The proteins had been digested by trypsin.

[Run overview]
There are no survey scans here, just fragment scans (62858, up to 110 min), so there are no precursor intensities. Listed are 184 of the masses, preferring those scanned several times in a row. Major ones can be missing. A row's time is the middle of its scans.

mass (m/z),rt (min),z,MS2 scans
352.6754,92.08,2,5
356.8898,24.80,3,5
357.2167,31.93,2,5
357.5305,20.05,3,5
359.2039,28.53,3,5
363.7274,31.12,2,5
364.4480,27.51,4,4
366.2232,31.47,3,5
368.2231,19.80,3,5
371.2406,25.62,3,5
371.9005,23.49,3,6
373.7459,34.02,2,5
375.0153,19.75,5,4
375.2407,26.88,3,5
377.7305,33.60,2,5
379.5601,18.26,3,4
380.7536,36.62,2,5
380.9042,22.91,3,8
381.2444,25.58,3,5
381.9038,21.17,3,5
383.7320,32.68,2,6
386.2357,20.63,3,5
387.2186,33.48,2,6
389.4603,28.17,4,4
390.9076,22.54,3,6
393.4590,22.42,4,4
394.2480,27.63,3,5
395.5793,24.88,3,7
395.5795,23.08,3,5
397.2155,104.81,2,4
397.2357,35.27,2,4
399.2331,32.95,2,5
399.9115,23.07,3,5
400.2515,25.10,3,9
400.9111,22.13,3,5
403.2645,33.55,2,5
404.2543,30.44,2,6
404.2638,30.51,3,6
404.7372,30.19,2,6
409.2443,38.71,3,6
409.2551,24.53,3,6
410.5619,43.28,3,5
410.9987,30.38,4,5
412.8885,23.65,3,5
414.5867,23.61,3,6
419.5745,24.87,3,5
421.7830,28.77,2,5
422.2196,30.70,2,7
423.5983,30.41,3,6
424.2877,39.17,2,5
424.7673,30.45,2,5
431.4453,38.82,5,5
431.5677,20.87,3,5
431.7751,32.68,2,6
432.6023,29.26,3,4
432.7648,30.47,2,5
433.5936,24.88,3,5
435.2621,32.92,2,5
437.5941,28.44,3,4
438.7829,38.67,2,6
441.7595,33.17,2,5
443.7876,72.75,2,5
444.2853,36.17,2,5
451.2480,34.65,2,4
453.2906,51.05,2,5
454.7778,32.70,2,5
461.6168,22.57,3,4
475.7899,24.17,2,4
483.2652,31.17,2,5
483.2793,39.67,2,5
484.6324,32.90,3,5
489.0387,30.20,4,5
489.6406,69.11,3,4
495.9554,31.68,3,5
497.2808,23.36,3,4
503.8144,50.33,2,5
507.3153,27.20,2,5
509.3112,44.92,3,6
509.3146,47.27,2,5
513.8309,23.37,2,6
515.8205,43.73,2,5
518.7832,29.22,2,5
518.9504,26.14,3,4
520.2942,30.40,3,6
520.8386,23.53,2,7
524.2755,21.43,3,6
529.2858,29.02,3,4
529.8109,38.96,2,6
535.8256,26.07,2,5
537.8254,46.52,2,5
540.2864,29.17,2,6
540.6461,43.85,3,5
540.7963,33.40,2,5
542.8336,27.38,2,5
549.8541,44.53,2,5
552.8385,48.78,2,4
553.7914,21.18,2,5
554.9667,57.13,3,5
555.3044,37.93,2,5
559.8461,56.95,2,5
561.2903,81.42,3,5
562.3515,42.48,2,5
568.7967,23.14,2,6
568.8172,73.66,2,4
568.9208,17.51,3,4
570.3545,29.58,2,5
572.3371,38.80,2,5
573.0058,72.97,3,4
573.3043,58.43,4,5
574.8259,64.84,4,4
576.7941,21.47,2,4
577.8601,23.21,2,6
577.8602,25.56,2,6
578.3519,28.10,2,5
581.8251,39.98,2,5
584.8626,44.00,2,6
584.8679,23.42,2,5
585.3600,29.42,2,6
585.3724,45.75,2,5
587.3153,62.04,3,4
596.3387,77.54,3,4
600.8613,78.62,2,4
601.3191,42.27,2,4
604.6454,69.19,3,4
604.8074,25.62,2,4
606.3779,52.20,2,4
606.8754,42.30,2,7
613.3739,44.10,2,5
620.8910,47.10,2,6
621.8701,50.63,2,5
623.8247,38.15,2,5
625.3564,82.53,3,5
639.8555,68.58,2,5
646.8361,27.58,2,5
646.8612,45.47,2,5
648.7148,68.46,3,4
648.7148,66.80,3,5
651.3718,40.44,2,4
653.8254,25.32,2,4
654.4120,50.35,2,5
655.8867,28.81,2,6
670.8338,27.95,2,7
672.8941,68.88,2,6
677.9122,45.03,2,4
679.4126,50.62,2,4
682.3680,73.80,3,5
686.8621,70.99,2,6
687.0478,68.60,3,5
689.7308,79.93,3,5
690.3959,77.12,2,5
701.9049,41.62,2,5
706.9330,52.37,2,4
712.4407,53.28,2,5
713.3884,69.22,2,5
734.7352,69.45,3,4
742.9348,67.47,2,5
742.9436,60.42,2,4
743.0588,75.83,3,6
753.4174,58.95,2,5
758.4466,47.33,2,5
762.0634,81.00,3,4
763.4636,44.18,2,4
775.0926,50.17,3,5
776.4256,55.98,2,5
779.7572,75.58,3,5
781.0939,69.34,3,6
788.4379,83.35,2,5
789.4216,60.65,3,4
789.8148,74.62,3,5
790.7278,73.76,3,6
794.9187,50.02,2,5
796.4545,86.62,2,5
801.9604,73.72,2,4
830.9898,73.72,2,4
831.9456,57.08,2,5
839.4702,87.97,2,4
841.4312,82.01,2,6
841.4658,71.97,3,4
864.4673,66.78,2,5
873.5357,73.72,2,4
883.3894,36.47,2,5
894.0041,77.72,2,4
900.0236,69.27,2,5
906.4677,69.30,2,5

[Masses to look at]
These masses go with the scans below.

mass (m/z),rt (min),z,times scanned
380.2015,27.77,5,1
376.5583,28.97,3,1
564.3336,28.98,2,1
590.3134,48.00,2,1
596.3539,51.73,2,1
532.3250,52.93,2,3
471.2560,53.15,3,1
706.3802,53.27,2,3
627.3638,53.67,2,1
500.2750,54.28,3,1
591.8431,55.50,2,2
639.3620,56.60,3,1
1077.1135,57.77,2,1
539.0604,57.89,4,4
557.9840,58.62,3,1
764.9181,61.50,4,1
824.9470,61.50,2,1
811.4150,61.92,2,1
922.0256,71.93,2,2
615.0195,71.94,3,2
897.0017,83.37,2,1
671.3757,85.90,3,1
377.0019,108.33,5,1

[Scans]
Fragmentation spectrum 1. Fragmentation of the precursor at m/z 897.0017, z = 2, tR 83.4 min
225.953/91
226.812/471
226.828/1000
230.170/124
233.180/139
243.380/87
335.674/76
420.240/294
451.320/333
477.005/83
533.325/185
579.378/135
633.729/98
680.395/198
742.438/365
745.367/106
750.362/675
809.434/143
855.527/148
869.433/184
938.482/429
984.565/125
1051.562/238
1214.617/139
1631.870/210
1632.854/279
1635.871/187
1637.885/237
What each peak is: b(5) (938.482), y(3) (742.438), y(1) (451.320), b(1) (420.240), b(6) (1051.562), b(3) (680.395), b(2) (533.325), y(4) (855.527), b(4) (809.434), b(7) (1214.617), y(2) (579.378), y(5) (984.565)
Best match: [TMTpro]-DIFEEIYQK[TMTpro]
Probability: 0.99
Lower-ranked matches: none in contention

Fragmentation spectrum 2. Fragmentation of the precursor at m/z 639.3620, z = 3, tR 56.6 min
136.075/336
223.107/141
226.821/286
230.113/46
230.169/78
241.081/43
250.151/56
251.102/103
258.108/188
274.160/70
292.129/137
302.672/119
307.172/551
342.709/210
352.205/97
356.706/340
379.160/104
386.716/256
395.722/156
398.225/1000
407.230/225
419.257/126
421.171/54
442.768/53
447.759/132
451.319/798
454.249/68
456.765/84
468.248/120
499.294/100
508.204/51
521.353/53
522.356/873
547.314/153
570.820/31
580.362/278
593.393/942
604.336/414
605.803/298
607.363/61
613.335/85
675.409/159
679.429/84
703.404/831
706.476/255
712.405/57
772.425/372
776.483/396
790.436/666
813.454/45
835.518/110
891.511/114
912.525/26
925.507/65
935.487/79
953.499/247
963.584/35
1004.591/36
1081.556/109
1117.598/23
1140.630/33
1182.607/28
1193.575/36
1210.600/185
What each peak is: y(3) (593.393), y(2) (522.356), b(4) (703.404), y(1) (451.319), b(5) (790.436), b(3) (604.336), b(5)-18 (772.425), imm(Y) (136.075), y(4) (706.476), b(6) (953.499), int(QE) (258.108), b(8) (1210.600), a(4) (675.409), b(2) (547.314), int(SY-28) (223.107), int(YQ) (292.129), b(1) (419.257), y(5) (835.518), b(7) (1081.556), int(SYQ) (379.160), int(SY) (251.102), b(6)-18 (935.487), a(6) (925.507), int(YQE) (421.171), int(SYQE) (508.204), int(QE-28) (230.113), b(8)-17 (1193.575), y(6) (963.584), a(8) (1182.607)
Best match: [TMTpro]-NQGVSYQEIAAK[TMTpro]
Probability: 0.99
Lower-ranked matches: none in contention
Probably mixed in: [TMTpro]-GHNVTVIDPVEK[TMTpro] (3+), giving b(2) (499.294), y(2) (580.362), b(3) (613.335), y(3) (679.429), b(4) (712.405), y(4) (776.483), b(5) (813.454), y(5) (891.511), b(6) (912.525), y(6) (1004.591), b(8) (1140.630)

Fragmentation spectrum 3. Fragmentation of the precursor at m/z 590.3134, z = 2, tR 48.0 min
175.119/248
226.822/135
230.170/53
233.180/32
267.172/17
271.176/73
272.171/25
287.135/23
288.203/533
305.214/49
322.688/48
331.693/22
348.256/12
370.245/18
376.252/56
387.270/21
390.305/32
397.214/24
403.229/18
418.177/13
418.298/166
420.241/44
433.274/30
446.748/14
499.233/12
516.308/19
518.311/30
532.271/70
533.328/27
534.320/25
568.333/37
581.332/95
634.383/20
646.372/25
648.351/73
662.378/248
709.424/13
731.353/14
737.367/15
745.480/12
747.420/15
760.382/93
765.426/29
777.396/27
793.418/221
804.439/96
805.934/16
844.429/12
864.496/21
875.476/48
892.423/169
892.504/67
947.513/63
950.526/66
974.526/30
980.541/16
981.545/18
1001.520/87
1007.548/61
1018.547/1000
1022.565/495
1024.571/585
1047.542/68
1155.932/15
What each peak is: y(2) (288.203), y(1) (175.119), b(5) (892.423), y(6) (760.382), b(3) (648.351), y(2)-17 (271.176), y(4) (532.271), intact tag (305.214), b(1) (420.241), b(4) (777.396), b(2) (533.328), y(3) (403.229)
Best match: [TMTpro]-DLDEDIR
Probability: 0.99
Lower-ranked matches: none in contention
Probably mixed in: [TMTpro]-AGTQMVIR (2+), giving y(3) (387.270), b(2) (433.274), y(4) (518.311), b(3) (534.320), y(5) (646.372), b(4) (662.378), y(6) (747.420), b(5) (793.418), y(7) (804.439)

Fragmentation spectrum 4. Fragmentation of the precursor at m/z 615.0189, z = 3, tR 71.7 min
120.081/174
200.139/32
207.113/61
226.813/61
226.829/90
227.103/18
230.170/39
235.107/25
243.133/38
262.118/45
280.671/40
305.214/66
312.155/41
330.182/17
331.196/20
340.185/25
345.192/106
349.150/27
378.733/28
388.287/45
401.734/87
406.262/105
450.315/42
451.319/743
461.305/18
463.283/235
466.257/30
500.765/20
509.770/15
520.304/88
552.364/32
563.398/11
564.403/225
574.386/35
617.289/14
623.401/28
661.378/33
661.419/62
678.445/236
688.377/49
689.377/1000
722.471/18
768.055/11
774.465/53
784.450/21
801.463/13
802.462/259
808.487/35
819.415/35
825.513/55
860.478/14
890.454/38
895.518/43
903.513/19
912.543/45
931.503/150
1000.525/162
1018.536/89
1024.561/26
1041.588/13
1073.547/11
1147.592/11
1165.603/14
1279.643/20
What each peak is: b(4) (689.377), y(1) (451.319), b(5) (802.462), y(3) (678.445), b(2) (463.283), y(2) (564.403), imm(F) (120.081), b(7)-18 (1000.525), b(6) (931.503), b(1) (406.262), b(7) (1018.536), intact tag (305.214), y(3)-17 (661.419), int(SF-28) (207.113), y(4) (825.513), a(5) (774.465), int(FN) (262.118), y(5) (912.543), y(5)-17 (895.518), int(EI) (243.133), y(4)-17 (808.487), a(4) (661.378), int(SFN) (349.150), y(6)-17 (1024.561), int(SF) (235.107), int(PEI) (340.185), b(5)-18 (784.450), b(9) (1279.643), a(6) (903.513), int(PE) (227.103), b(8) (1165.603), y(6) (1041.588), b(8)-18 (1147.592)
Best match: [TMTpro]-TGPEIESFNIK[TMTpro]
Probability: 0.99
Lower-ranked matches: none in contention

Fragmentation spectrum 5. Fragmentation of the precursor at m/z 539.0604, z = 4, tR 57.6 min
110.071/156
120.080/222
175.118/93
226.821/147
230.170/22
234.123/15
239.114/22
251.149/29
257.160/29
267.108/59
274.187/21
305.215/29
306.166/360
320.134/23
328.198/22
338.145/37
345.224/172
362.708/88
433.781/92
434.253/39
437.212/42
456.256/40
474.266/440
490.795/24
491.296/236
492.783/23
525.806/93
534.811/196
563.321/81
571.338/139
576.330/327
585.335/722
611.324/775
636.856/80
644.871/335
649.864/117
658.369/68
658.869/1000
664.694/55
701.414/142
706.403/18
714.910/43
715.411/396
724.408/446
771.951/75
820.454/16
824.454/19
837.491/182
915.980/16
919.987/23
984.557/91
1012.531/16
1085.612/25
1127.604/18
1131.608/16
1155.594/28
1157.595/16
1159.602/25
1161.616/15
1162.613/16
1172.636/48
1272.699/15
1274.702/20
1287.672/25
What each peak is: b(6)^2 (658.869), y(5) (611.324), b(5)^2 (585.335), y(6) (724.408), y(4) (474.266), b(7)^2 (715.411), y(5)^2 (306.166), b(5)-18^2 (576.330), b(3)^2 (491.296), imm(F) (120.080), b(4)^2 (534.811), y(7) (837.491), y(3) (345.224), imm(H) (110.071), b(6)-18^2 (649.864), y(1) (175.118), b(4)-18^2 (525.806), b(2)^2 (433.781), y(8) (984.557), y(6)^2 (362.708), b(8)^2 (771.951), int(HE) (267.108), y(10) (1172.636), int(HEAV) (437.212), y(4)-18 (456.256), b(1) (434.253), int(HEA) (338.145), y(2)-17 (257.160), intact tag (305.215), int(IH) (251.149), y(9) (1085.612), y(11) (1287.672), y(8)^2 (492.783), int(HEA-18) (320.134), y(3)-17 (328.198), int(HE-28) (239.114), y(2) (274.187), y(6)-18 (706.403)
Best match: [TMTpro]-EK[TMTpro]DSTFIIHEAVR
Probability: 0.99
Lower-ranked matches: none in contention

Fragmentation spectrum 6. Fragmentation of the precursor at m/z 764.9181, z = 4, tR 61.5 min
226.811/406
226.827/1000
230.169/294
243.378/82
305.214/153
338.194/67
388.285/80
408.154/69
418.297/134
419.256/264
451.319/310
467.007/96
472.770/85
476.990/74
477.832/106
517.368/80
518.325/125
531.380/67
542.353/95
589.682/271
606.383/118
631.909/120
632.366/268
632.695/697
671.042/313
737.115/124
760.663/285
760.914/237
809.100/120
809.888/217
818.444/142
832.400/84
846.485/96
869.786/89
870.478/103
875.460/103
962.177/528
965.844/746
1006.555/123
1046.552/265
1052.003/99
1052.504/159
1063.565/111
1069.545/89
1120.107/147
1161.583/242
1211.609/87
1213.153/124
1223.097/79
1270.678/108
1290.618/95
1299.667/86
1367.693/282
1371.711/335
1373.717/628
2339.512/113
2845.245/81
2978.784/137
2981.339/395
What each peak is: y(11)^3 (632.695), y(12)^3 (671.042), y(1) (451.319), parent-17^4 (760.663), y(10)^3 (589.682), b(3) (632.366), b(6) (1046.552), b(1) (419.256), b(7) (1161.583), parent-17^4+i (760.914), b(11)^2 (809.888), b(15)^2+i (1052.504), intact tag (305.214), y(14)^2 (1120.107), b(4) (818.444), b(2) (518.325), y(15)^2 (1213.153), y(15)^3 (809.100), y(5)^2 (606.383), y(13)^2 (1063.565), y(3)^2 (477.832), b(15)^2 (1052.003), b(8) (1290.618), y(4)^2 (542.353)
Best match: [TMTpro]-NVNWLDDEGRDQVQEAK[TMTpro]K[TMTpro]
Probability: 0.99
Lower-ranked matches: none in contention

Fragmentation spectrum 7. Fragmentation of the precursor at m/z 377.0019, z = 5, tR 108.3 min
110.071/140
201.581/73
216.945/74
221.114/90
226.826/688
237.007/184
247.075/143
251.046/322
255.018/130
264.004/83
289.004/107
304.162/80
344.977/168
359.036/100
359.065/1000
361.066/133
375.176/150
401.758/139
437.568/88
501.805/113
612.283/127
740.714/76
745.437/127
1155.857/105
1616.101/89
What each peak is: y(7)^2 (375.176), imm(H) (110.071), b(4)^2 (401.758), y(6) (612.283), y(3)^2 (221.114), y(2) (304.162)
Best match: [TMTpro]-VRIEAQMHGGGHER
Probability: 0.90
Lower-ranked matches: none in contention

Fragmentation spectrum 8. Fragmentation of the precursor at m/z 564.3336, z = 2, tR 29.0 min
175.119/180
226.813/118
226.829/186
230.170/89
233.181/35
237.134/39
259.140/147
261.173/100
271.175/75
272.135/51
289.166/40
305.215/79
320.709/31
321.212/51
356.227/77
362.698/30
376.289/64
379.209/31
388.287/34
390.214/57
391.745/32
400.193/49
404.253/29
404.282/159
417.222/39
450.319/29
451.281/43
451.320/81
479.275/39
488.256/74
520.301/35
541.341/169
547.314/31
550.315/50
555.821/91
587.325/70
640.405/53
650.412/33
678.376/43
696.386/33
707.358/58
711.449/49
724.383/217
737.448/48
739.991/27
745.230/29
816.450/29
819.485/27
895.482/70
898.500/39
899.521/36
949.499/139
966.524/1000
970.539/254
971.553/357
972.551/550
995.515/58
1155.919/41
What each peak is: y(7) (724.383), y(1) (175.119), b(2) (541.341), b(1) (404.282), parent-17^2 (555.821), intact tag (305.215), b(4)^2 (356.227), y(5) (488.256), y(6) (587.325), a(1) (376.289), y(7)-17 (707.358), b(3) (640.405), y(2)-17 (272.135), b(4) (711.449), y(4)-17 (400.193), y(2) (289.166), y(4) (417.222), b(5)^2 (391.745), int(HVAA) (379.209), y(7)^2 (362.698)
Best match: [TMTpro]-VHVAAGNR
Probability: 0.99
Lower-ranked matches: none in contention

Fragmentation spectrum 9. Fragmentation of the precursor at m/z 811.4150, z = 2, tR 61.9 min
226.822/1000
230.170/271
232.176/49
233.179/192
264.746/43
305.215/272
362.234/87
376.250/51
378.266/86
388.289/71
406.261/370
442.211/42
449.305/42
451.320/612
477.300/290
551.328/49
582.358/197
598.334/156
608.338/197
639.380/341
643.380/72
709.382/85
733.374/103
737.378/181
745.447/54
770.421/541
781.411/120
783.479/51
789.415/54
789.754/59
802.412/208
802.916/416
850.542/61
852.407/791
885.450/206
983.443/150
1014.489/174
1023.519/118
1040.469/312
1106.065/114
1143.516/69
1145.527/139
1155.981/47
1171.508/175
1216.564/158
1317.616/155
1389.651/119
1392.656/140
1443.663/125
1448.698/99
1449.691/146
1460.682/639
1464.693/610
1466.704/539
What each peak is: b(5) (852.407), y(1) (451.320), y(4) (770.421), b(1) (406.261), y(3) (639.380), b(7) (1040.469), b(2) (477.300), intact tag (305.215), parent-18^2 (802.412), y(5) (885.450), b(3) (608.338), y(2) (582.358), b(4) (737.378), b(8) (1171.508), y(6) (1014.489), y(8) (1216.564), b(6) (983.443), y(7) (1145.527), a(1) (378.266), a(4) (709.382), a(8) (1143.516), a(2) (449.305)
Best match: [TMTpro]-TAMEDMGMK[TMTpro]
Probability: 0.99
Lower-ranked matches: none in contention

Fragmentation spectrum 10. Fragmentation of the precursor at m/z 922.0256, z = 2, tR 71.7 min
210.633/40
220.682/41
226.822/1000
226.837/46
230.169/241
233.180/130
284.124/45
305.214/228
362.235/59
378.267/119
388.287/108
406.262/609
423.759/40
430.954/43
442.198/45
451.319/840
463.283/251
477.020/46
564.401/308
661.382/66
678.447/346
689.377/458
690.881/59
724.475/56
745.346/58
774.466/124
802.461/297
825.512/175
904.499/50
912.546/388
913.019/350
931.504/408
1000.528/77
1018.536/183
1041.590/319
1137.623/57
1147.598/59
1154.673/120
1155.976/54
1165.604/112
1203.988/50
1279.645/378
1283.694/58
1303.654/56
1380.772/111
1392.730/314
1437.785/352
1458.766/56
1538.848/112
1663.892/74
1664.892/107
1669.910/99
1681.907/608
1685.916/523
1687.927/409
The same neutral mass as scan 4, in a different charge state and at about the same time. The peaks in common include that scan's b(8), b(9), y(1), y(2), y(3), y(4), y(5) and y(6).
What each peak is: y(1) (451.319), b(1) (406.262), b(4) (689.377), b(6) (931.504), y(5) (912.546), b(9) (1279.645), y(10) (1437.785), parent-18^2 (913.019), y(3) (678.447), y(6) (1041.590), b(10) (1392.730), y(2) (564.401), b(5) (802.461), b(2) (463.283), intact tag (305.214), b(7) (1018.536), y(4) (825.512), a(5) (774.466), y(7) (1154.673), a(1) (378.267), b(8) (1165.604), y(9) (1380.772), b(7)-18 (1000.528), a(4) (661.382), y(9)^2 (690.881), b(8)-18 (1147.598), int(GPE) (284.124)
Best match: [TMTpro]-TGPEIESFNIK[TMTpro]
Probability: 0.99
Lower-ranked matches: none in contention

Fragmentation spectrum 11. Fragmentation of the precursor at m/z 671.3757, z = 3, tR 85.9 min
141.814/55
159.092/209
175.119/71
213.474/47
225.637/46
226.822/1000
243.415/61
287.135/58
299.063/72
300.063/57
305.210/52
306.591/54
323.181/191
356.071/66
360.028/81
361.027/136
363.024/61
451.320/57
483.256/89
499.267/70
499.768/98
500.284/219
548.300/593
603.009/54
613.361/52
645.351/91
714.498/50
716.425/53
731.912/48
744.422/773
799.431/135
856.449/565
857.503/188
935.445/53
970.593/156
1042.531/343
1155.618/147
What each peak is: b(5) (744.422), b(3) (548.300), y(8) (856.449), y(9) (1042.531), y(4) (500.284), imm(W) (159.092), b(6) (857.503), b(7) (970.593), y(10) (1155.618), y(7) (799.431), b(4) (645.351), y(4)-17 (483.256), y(1) (175.119), y(2)-17 (287.135), a(5) (716.425), y(5) (613.361)
Best match: [TMTpro]-AGDPVILWGEGLPVER
Probability: 0.99
Lower-ranked matches: none in contention

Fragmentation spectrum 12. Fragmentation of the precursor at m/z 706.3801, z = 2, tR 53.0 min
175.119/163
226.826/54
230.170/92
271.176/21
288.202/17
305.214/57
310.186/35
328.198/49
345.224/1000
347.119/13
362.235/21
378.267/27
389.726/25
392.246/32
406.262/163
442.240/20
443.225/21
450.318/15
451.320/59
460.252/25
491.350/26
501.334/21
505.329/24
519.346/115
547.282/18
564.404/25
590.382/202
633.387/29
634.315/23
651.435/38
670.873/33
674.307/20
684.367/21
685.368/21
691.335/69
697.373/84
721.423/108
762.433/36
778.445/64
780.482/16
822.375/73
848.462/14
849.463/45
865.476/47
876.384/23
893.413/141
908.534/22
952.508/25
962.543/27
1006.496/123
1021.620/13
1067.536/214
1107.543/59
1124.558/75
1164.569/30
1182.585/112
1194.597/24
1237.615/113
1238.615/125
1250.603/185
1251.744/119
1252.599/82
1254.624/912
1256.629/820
What each peak is: y(3) (345.224), b(8) (1067.536), b(3) (590.382), b(1) (406.262), y(1) (175.119), y(9) (893.413), y(10) (1006.496), b(2) (519.346), b(4) (721.423), parent-18^2 (697.373), b(9) (1124.558), y(8) (822.375), y(7) (691.335), b(5) (778.445), intact tag (305.214), y(3)-17 (328.198), b(6) (865.476), a(1) (378.267), a(2) (491.350), y(4) (460.252), b(7) (952.508), y(9)-17 (876.384), y(6) (634.315), y(4)-17 (443.225), b(2)-18 (501.334), y(2)-17 (271.176), y(4)-18 (442.240), y(7)-17 (674.307), y(5) (547.282), y(2) (288.202), int(GSSD) (347.119)
Best match: [TMTpro]-TIAMGSSDGLR
Probability: 0.99
Lower-ranked matches: none in contention
Probably mixed in: [TMTpro]-SIQESIK[TMTpro] (2+), giving y(1) (451.320), b(2) (505.329), y(2) (564.404), b(3) (633.387), y(3) (651.435), b(4) (762.433), y(4) (780.482), b(5) (849.463), y(5) (908.534), b(6) (962.543), y(6) (1021.620)

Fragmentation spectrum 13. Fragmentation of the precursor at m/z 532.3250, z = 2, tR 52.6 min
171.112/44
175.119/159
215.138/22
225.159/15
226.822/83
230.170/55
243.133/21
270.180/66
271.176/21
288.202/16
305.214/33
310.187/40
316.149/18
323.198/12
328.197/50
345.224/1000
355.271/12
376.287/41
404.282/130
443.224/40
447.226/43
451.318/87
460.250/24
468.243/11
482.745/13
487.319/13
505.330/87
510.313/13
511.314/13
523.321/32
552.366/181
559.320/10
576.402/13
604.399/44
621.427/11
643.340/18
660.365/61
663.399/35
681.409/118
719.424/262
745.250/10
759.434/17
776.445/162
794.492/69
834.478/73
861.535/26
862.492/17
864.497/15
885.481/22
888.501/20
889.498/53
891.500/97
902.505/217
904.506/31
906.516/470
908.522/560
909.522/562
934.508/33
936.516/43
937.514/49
What each peak is: y(3) (345.224), b(4) (719.424), b(5) (776.445), y(1) (175.119), b(1) (404.282), b(2) (505.330), y(6) (660.365), y(3)-17 (328.197), b(3) (604.399), a(1) (376.287), y(4)-17 (443.224), intact tag (305.214), parent-18^2 (523.321), y(4) (460.250), y(2)-17 (271.176), y(6)-17 (643.340), int(TVD) (316.149), y(2) (288.202), a(3) (576.402), b(2)-18 (487.319), y(5) (559.320)
Best match: [TMTpro]-VTVDGLR
Probability: 0.99
Lower-ranked matches: none in contention

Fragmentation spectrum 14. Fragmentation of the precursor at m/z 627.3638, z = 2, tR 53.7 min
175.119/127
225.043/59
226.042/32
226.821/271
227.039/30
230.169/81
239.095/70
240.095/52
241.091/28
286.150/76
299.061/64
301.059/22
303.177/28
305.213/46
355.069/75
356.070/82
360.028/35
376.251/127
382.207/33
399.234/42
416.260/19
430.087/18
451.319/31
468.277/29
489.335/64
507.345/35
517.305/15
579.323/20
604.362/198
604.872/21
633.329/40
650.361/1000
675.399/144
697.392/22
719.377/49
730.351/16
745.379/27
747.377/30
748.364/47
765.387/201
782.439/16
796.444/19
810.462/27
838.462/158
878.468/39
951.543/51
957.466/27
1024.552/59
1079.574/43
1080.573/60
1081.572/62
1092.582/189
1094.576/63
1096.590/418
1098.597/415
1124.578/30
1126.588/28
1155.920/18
What each peak is: y(5) (650.361), y(6) (765.387), b(3) (604.362), b(5) (838.462), b(4) (675.399), y(1) (175.119), b(1) (376.251), y(2)-17 (286.150), b(2) (489.335), b(6) (951.543), y(6)-17 (748.364), intact tag (305.213), y(3)-17 (399.234), y(5)-17 (633.329), y(7) (878.468), y(2) (303.177), a(5) (810.462), y(4) (579.323), y(3) (416.260)
Best match: [TMTpro]-ALN[Deamidated]AYLQR
Probability: 0.99
Lower-ranked matches: none in contention

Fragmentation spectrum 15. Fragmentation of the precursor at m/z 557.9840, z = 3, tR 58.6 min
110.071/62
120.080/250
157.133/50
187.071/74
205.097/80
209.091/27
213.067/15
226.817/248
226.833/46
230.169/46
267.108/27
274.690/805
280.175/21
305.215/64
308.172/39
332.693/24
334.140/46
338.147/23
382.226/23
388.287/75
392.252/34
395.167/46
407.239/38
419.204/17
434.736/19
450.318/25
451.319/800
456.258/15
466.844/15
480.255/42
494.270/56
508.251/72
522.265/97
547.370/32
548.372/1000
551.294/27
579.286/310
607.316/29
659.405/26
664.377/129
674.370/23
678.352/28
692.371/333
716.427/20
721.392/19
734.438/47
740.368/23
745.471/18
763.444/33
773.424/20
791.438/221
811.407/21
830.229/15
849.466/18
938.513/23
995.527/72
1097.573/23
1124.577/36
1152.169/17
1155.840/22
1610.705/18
What each peak is: y(2) (548.372), y(2)^2 (274.690), y(1) (451.319), b(7) (692.371), b(6) (579.286), imm(F) (120.080), b(8) (791.438), a(7) (664.377), b(5) (522.265), int(FG) (205.097), int(GE) (187.071), b(10) (995.527), intact tag (305.215), imm(H) (110.071), a(5) (494.270), a(2) (157.133), y(4) (734.438), int(FGE) (334.140), int(AEHG) (395.167), int(HGI) (308.172), int(HGIV) (407.239), b(11) (1124.577), a(8) (763.444), int(EH) (267.108), a(6) (551.294), y(3)-18 (659.405), b(9) (938.513), int(AEH) (338.147), y(4)-18 (716.427), b(8)-18 (773.424)
Best match: ALAEHGIVFGEPK[TMTpro]
Probability: 0.99
Lower-ranked matches: none in contention

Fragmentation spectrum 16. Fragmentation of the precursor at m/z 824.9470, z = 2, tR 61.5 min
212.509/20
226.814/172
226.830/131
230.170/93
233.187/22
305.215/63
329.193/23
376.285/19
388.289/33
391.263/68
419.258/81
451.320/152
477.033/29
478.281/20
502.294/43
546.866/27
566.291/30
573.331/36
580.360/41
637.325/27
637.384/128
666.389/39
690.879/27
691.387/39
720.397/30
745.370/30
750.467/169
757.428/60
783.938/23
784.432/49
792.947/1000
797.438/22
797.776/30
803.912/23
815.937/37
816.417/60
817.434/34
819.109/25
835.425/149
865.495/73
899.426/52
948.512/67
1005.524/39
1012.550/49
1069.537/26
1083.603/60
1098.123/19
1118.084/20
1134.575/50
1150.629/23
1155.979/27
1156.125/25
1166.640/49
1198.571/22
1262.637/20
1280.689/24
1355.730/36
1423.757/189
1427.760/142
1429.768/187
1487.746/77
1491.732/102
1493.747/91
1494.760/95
What each peak is: parent-64^2 (792.947), y(4) (750.467), y(1) (451.320), b(5)-64 (835.425), y(3) (637.384), b(1) (419.258), y(5) (865.495), a(1) (391.263), b(6)-64 (948.512), intact tag (305.215), y(7) (1083.603), b(5) (899.426), b(8)-64 (1134.575), y(8)-64 (1166.640), y(6) (1012.550), b(2)-64 (502.294), y(2) (580.360), parent-18^2 (815.937), b(3)-64 (573.331), b(4)-64 (720.397), b(2) (566.291), b(3) (637.325), b(7) (1069.537), b(8) (1198.571)
Best match: [TMTpro]-NM[Oxidation]AFDLGEK[TMTpro]
Probability: 0.99
Lower-ranked matches: none in contention

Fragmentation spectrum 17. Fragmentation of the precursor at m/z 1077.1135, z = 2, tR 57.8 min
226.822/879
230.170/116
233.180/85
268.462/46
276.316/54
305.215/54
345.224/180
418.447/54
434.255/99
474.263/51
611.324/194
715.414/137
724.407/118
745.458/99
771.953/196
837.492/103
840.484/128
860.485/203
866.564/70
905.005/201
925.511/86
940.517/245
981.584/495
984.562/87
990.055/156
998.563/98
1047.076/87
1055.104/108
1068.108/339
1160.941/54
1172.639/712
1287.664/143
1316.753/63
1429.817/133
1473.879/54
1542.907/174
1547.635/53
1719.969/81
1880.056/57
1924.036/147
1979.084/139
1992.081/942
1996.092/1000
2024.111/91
The same neutral mass as scan 5, at another charge and at about the same time. Shared peaks include scan 5's y(3), y(4), y(5), y(6), y(7), y(8), y(10) and y(11).
What each peak is: y(10) (1172.639), b(3) (981.584), parent-18^2 (1068.108), b(11)^2 (940.517), y(12)^2 (860.485), b(10)^2 (905.005), b(8)^2 (771.953), y(5) (611.324), y(3) (345.224), b(8) (1542.907), b(12)^2 (990.055), y(11) (1287.664), b(7)^2 (715.414), b(7) (1429.817), b(9)^2 (840.484), y(6) (724.407), y(7) (837.492), b(1) (434.255), y(8) (984.562), y(12) (1719.969), b(2) (866.564), b(11) (1880.056), intact tag (305.215), y(4) (474.263)
Best match: [TMTpro]-EK[TMTpro]DSTFIIHEAVR
Probability: 0.99
Lower-ranked matches: none in contention

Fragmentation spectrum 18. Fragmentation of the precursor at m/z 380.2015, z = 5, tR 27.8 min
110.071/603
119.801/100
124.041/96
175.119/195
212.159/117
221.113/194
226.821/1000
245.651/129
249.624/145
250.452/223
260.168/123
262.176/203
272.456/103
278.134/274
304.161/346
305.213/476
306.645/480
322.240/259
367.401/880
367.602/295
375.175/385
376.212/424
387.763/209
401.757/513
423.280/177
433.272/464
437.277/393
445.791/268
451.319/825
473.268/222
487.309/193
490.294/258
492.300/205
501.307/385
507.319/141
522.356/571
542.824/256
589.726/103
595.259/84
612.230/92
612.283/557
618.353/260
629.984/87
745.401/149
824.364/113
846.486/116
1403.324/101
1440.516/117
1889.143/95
Compared with scan 7, the neutral mass is about 16.00 Da heavier. Shared peaks include scan 7's b(4)^2, y(2), y(3)^2, y(6) and y(7)^2.
What each peak is: parent-64^5 (367.401), imm(H) (110.071), y(6) (612.283), b(4)^2 (401.757), y(6)^2 (306.645), intact tag (305.213), b(5)^2 (437.277), b(6)^2 (501.307), y(7)^2 (375.175), y(2) (304.161), parent-64^5+i (367.602), y(5)^2 (278.134), y(7)^3 (250.452), b(6)-18^2 (492.300), y(1) (175.119), y(3)^2 (221.113), y(4)^2 (249.624), y(6)-17 (595.259)
Best match: [TMTpro]-VRIEAQM[Oxidation]HGGGHER
Probability: 0.99
Lower-ranked matches: none in contention

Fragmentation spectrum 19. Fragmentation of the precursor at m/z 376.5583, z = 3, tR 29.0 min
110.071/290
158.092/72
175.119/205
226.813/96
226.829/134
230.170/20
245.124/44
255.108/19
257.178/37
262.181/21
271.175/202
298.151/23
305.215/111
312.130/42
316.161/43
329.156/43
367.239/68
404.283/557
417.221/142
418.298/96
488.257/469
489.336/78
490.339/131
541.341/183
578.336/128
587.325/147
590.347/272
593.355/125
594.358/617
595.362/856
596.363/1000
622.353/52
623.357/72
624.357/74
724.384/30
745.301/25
The same neutral mass as scan 8, at another charge and at about the same time. Shared peaks include scan 8's b(1), b(2), y(1), y(4), y(5), y(6) and y(7).
What each peak is: b(1) (404.283), y(5) (488.257), imm(H) (110.071), y(1) (175.119), b(2)^2 (271.175), b(2) (541.341), y(6) (587.325), y(4) (417.221), intact tag (305.215), y(1)-17 (158.092), y(3)-17 (329.156), y(7) (724.384)
Best match: [TMTpro]-VHVAAGNR
Probability: 0.99
Lower-ranked matches: none in contention

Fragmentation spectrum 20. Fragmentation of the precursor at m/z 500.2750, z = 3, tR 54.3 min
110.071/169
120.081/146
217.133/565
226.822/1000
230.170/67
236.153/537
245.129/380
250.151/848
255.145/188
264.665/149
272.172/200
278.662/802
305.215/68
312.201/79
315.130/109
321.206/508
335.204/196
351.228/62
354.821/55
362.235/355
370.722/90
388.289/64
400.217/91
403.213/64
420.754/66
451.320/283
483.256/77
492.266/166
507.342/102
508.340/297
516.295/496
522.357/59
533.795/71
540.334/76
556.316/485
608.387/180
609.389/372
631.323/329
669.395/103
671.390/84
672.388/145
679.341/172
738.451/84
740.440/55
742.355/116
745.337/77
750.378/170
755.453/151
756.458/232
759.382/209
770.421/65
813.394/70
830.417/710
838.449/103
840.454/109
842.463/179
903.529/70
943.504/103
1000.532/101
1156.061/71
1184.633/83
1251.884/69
What each peak is: b(2)^2 (250.151), b(3)^2 (278.662), y(7) (830.417), y(4) (516.295), b(3) (556.316), b(1) (362.235), y(5) (631.323), y(6) (759.382), y(2) (272.172), b(4)^2 (335.204), y(2)-17 (255.145), imm(H) (110.071), b(7)^2 (492.266), y(6)-17 (742.355), int(AQD) (315.130), b(4) (669.395), y(8) (943.504), y(9) (1000.532), b(5)^2 (370.722), b(7)-18^2 (483.256), y(7)-17 (813.394), intact tag (305.215), y(3) (403.213), b(5) (740.440)
Best match: [TMTpro]-GHGIAQDLMPR
Probability: 0.99
Lower-ranked matches: none in contention

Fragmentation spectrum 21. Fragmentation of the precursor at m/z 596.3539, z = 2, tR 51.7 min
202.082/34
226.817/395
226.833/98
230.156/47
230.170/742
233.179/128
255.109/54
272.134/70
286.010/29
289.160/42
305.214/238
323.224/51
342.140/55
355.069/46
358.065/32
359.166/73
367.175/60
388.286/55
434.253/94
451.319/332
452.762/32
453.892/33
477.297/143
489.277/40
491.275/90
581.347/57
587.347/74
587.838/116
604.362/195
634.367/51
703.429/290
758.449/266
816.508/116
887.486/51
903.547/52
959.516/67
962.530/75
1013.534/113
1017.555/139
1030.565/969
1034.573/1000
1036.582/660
What each peak is: b(4) (703.429), y(7) (758.449), intact tag (305.214), b(3) (604.362), b(5) (816.508), parent-17^2 (587.838), b(1) (434.253), b(2) (491.275), parent-18^2 (587.347), y(3)-17 (359.166), y(2)-17 (272.134), b(6) (903.547), y(2) (289.160), y(4) (489.277)
Best match: [TMTpro]-EGLVLSNR
Probability: 0.99
Lower-ranked matches: none in contention

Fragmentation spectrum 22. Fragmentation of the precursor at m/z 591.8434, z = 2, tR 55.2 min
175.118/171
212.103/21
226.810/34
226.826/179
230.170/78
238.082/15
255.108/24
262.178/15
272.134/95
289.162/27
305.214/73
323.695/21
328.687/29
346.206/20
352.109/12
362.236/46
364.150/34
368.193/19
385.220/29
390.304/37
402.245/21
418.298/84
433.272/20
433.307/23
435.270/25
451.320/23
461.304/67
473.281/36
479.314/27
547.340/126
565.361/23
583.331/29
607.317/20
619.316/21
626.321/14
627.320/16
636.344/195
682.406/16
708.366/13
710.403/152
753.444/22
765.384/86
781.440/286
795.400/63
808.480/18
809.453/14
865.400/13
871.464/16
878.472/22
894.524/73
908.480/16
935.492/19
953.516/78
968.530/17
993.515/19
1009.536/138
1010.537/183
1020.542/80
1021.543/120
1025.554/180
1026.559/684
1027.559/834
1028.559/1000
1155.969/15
What each peak is: b(4) (781.440), y(5) (636.344), y(1) (175.118), b(3) (710.403), b(2) (547.340), y(2)-17 (272.134), y(6) (765.384), b(1) (418.298), intact tag (305.214), b(5) (894.524), a(1) (390.304), y(4) (473.281), int(EYA) (364.150), y(3)-17 (385.220), parent-17^2 (583.331), y(2) (289.162), a(4) (753.444), y(5)-17 (619.316), y(3) (402.245), a(3) (682.406)
Best match: [TMTpro]-IEYAINR
Probability: 0.99
Lower-ranked matches: none in contention

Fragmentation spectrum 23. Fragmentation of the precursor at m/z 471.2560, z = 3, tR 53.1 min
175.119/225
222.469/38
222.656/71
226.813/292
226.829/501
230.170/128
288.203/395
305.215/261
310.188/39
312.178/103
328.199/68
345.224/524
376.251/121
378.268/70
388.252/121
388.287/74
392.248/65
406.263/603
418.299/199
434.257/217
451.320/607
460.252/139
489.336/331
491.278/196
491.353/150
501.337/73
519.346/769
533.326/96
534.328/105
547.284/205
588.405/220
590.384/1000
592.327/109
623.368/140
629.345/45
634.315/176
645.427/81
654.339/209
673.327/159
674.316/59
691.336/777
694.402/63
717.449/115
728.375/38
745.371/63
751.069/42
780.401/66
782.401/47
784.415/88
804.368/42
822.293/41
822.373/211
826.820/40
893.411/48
Same neutral mass as scan 12, in a different charge state and at about the same time. Shared peaks include scan 12's y(2), y(3), y(4), y(5), y(6), y(7), y(8) and y(9).
What each peak is: b(3) (590.384), y(7) (691.336), b(2) (519.346), b(1) (406.263), y(3) (345.224), y(2) (288.203), intact tag (305.215), y(1) (175.119), y(8) (822.373), y(5) (547.284), y(6) (634.315), y(7)-18 (673.327), a(2) (491.353), y(4) (460.252), b(2)-18 (501.337), a(1) (378.268), y(3)-17 (328.199), y(7)-17 (674.316), y(9) (893.411), y(8)-18 (804.368)
Best match: [TMTpro]-TIAMGSSDGLR
Probability: 0.99
Lower-ranked matches: none in contention

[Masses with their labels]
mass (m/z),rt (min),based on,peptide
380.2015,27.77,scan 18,[TMTpro]-VRIEAQM[Oxidation]HGGGHER
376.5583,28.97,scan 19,[TMTpro]-VHVAAGNR
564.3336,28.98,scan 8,[TMTpro]-VHVAAGNR
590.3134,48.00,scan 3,[TMTpro]-DLDEDIR
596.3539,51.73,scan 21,[TMTpro]-EGLVLSNR
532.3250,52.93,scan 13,[TMTpro]-VTVDGLR
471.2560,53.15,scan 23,[TMTpro]-TIAMGSSDGLR
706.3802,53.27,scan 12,[TMTpro]-TIAMGSSDGLR
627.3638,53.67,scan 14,[TMTpro]-ALN[Deamidated]AYLQR
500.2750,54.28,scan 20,[TMTpro]-GHGIAQDLMPR
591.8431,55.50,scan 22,[TMTpro]-IEYAINR
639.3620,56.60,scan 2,[TMTpro]-NQGVSYQEIAAK[TMTpro]
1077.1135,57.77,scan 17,[TMTpro]-EK[TMTpro]DSTFIIHEAVR
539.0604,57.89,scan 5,[TMTpro]-EK[TMTpro]DSTFIIHEAVR
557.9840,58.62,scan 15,ALAEHGIVFGEPK[TMTpro]
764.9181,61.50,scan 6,[TMTpro]-NVNWLDDEGRDQVQEAK[TMTpro]K[TMTpro]
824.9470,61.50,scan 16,[TMTpro]-NM[Oxidation]AFDLGEK[TMTpro]
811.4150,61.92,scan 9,[TMTpro]-TAMEDMGMK[TMTpro]
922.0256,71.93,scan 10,[TMTpro]-TGPEIESFNIK[TMTpro]
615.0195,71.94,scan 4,[TMTpro]-TGPEIESFNIK[TMTpro]
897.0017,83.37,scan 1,[TMTpro]-DIFEEIYQK[TMTpro]
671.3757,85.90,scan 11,[TMTpro]-AGDPVILWGEGLPVER
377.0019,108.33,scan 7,[TMTpro]-VRIEAQMHGGGHER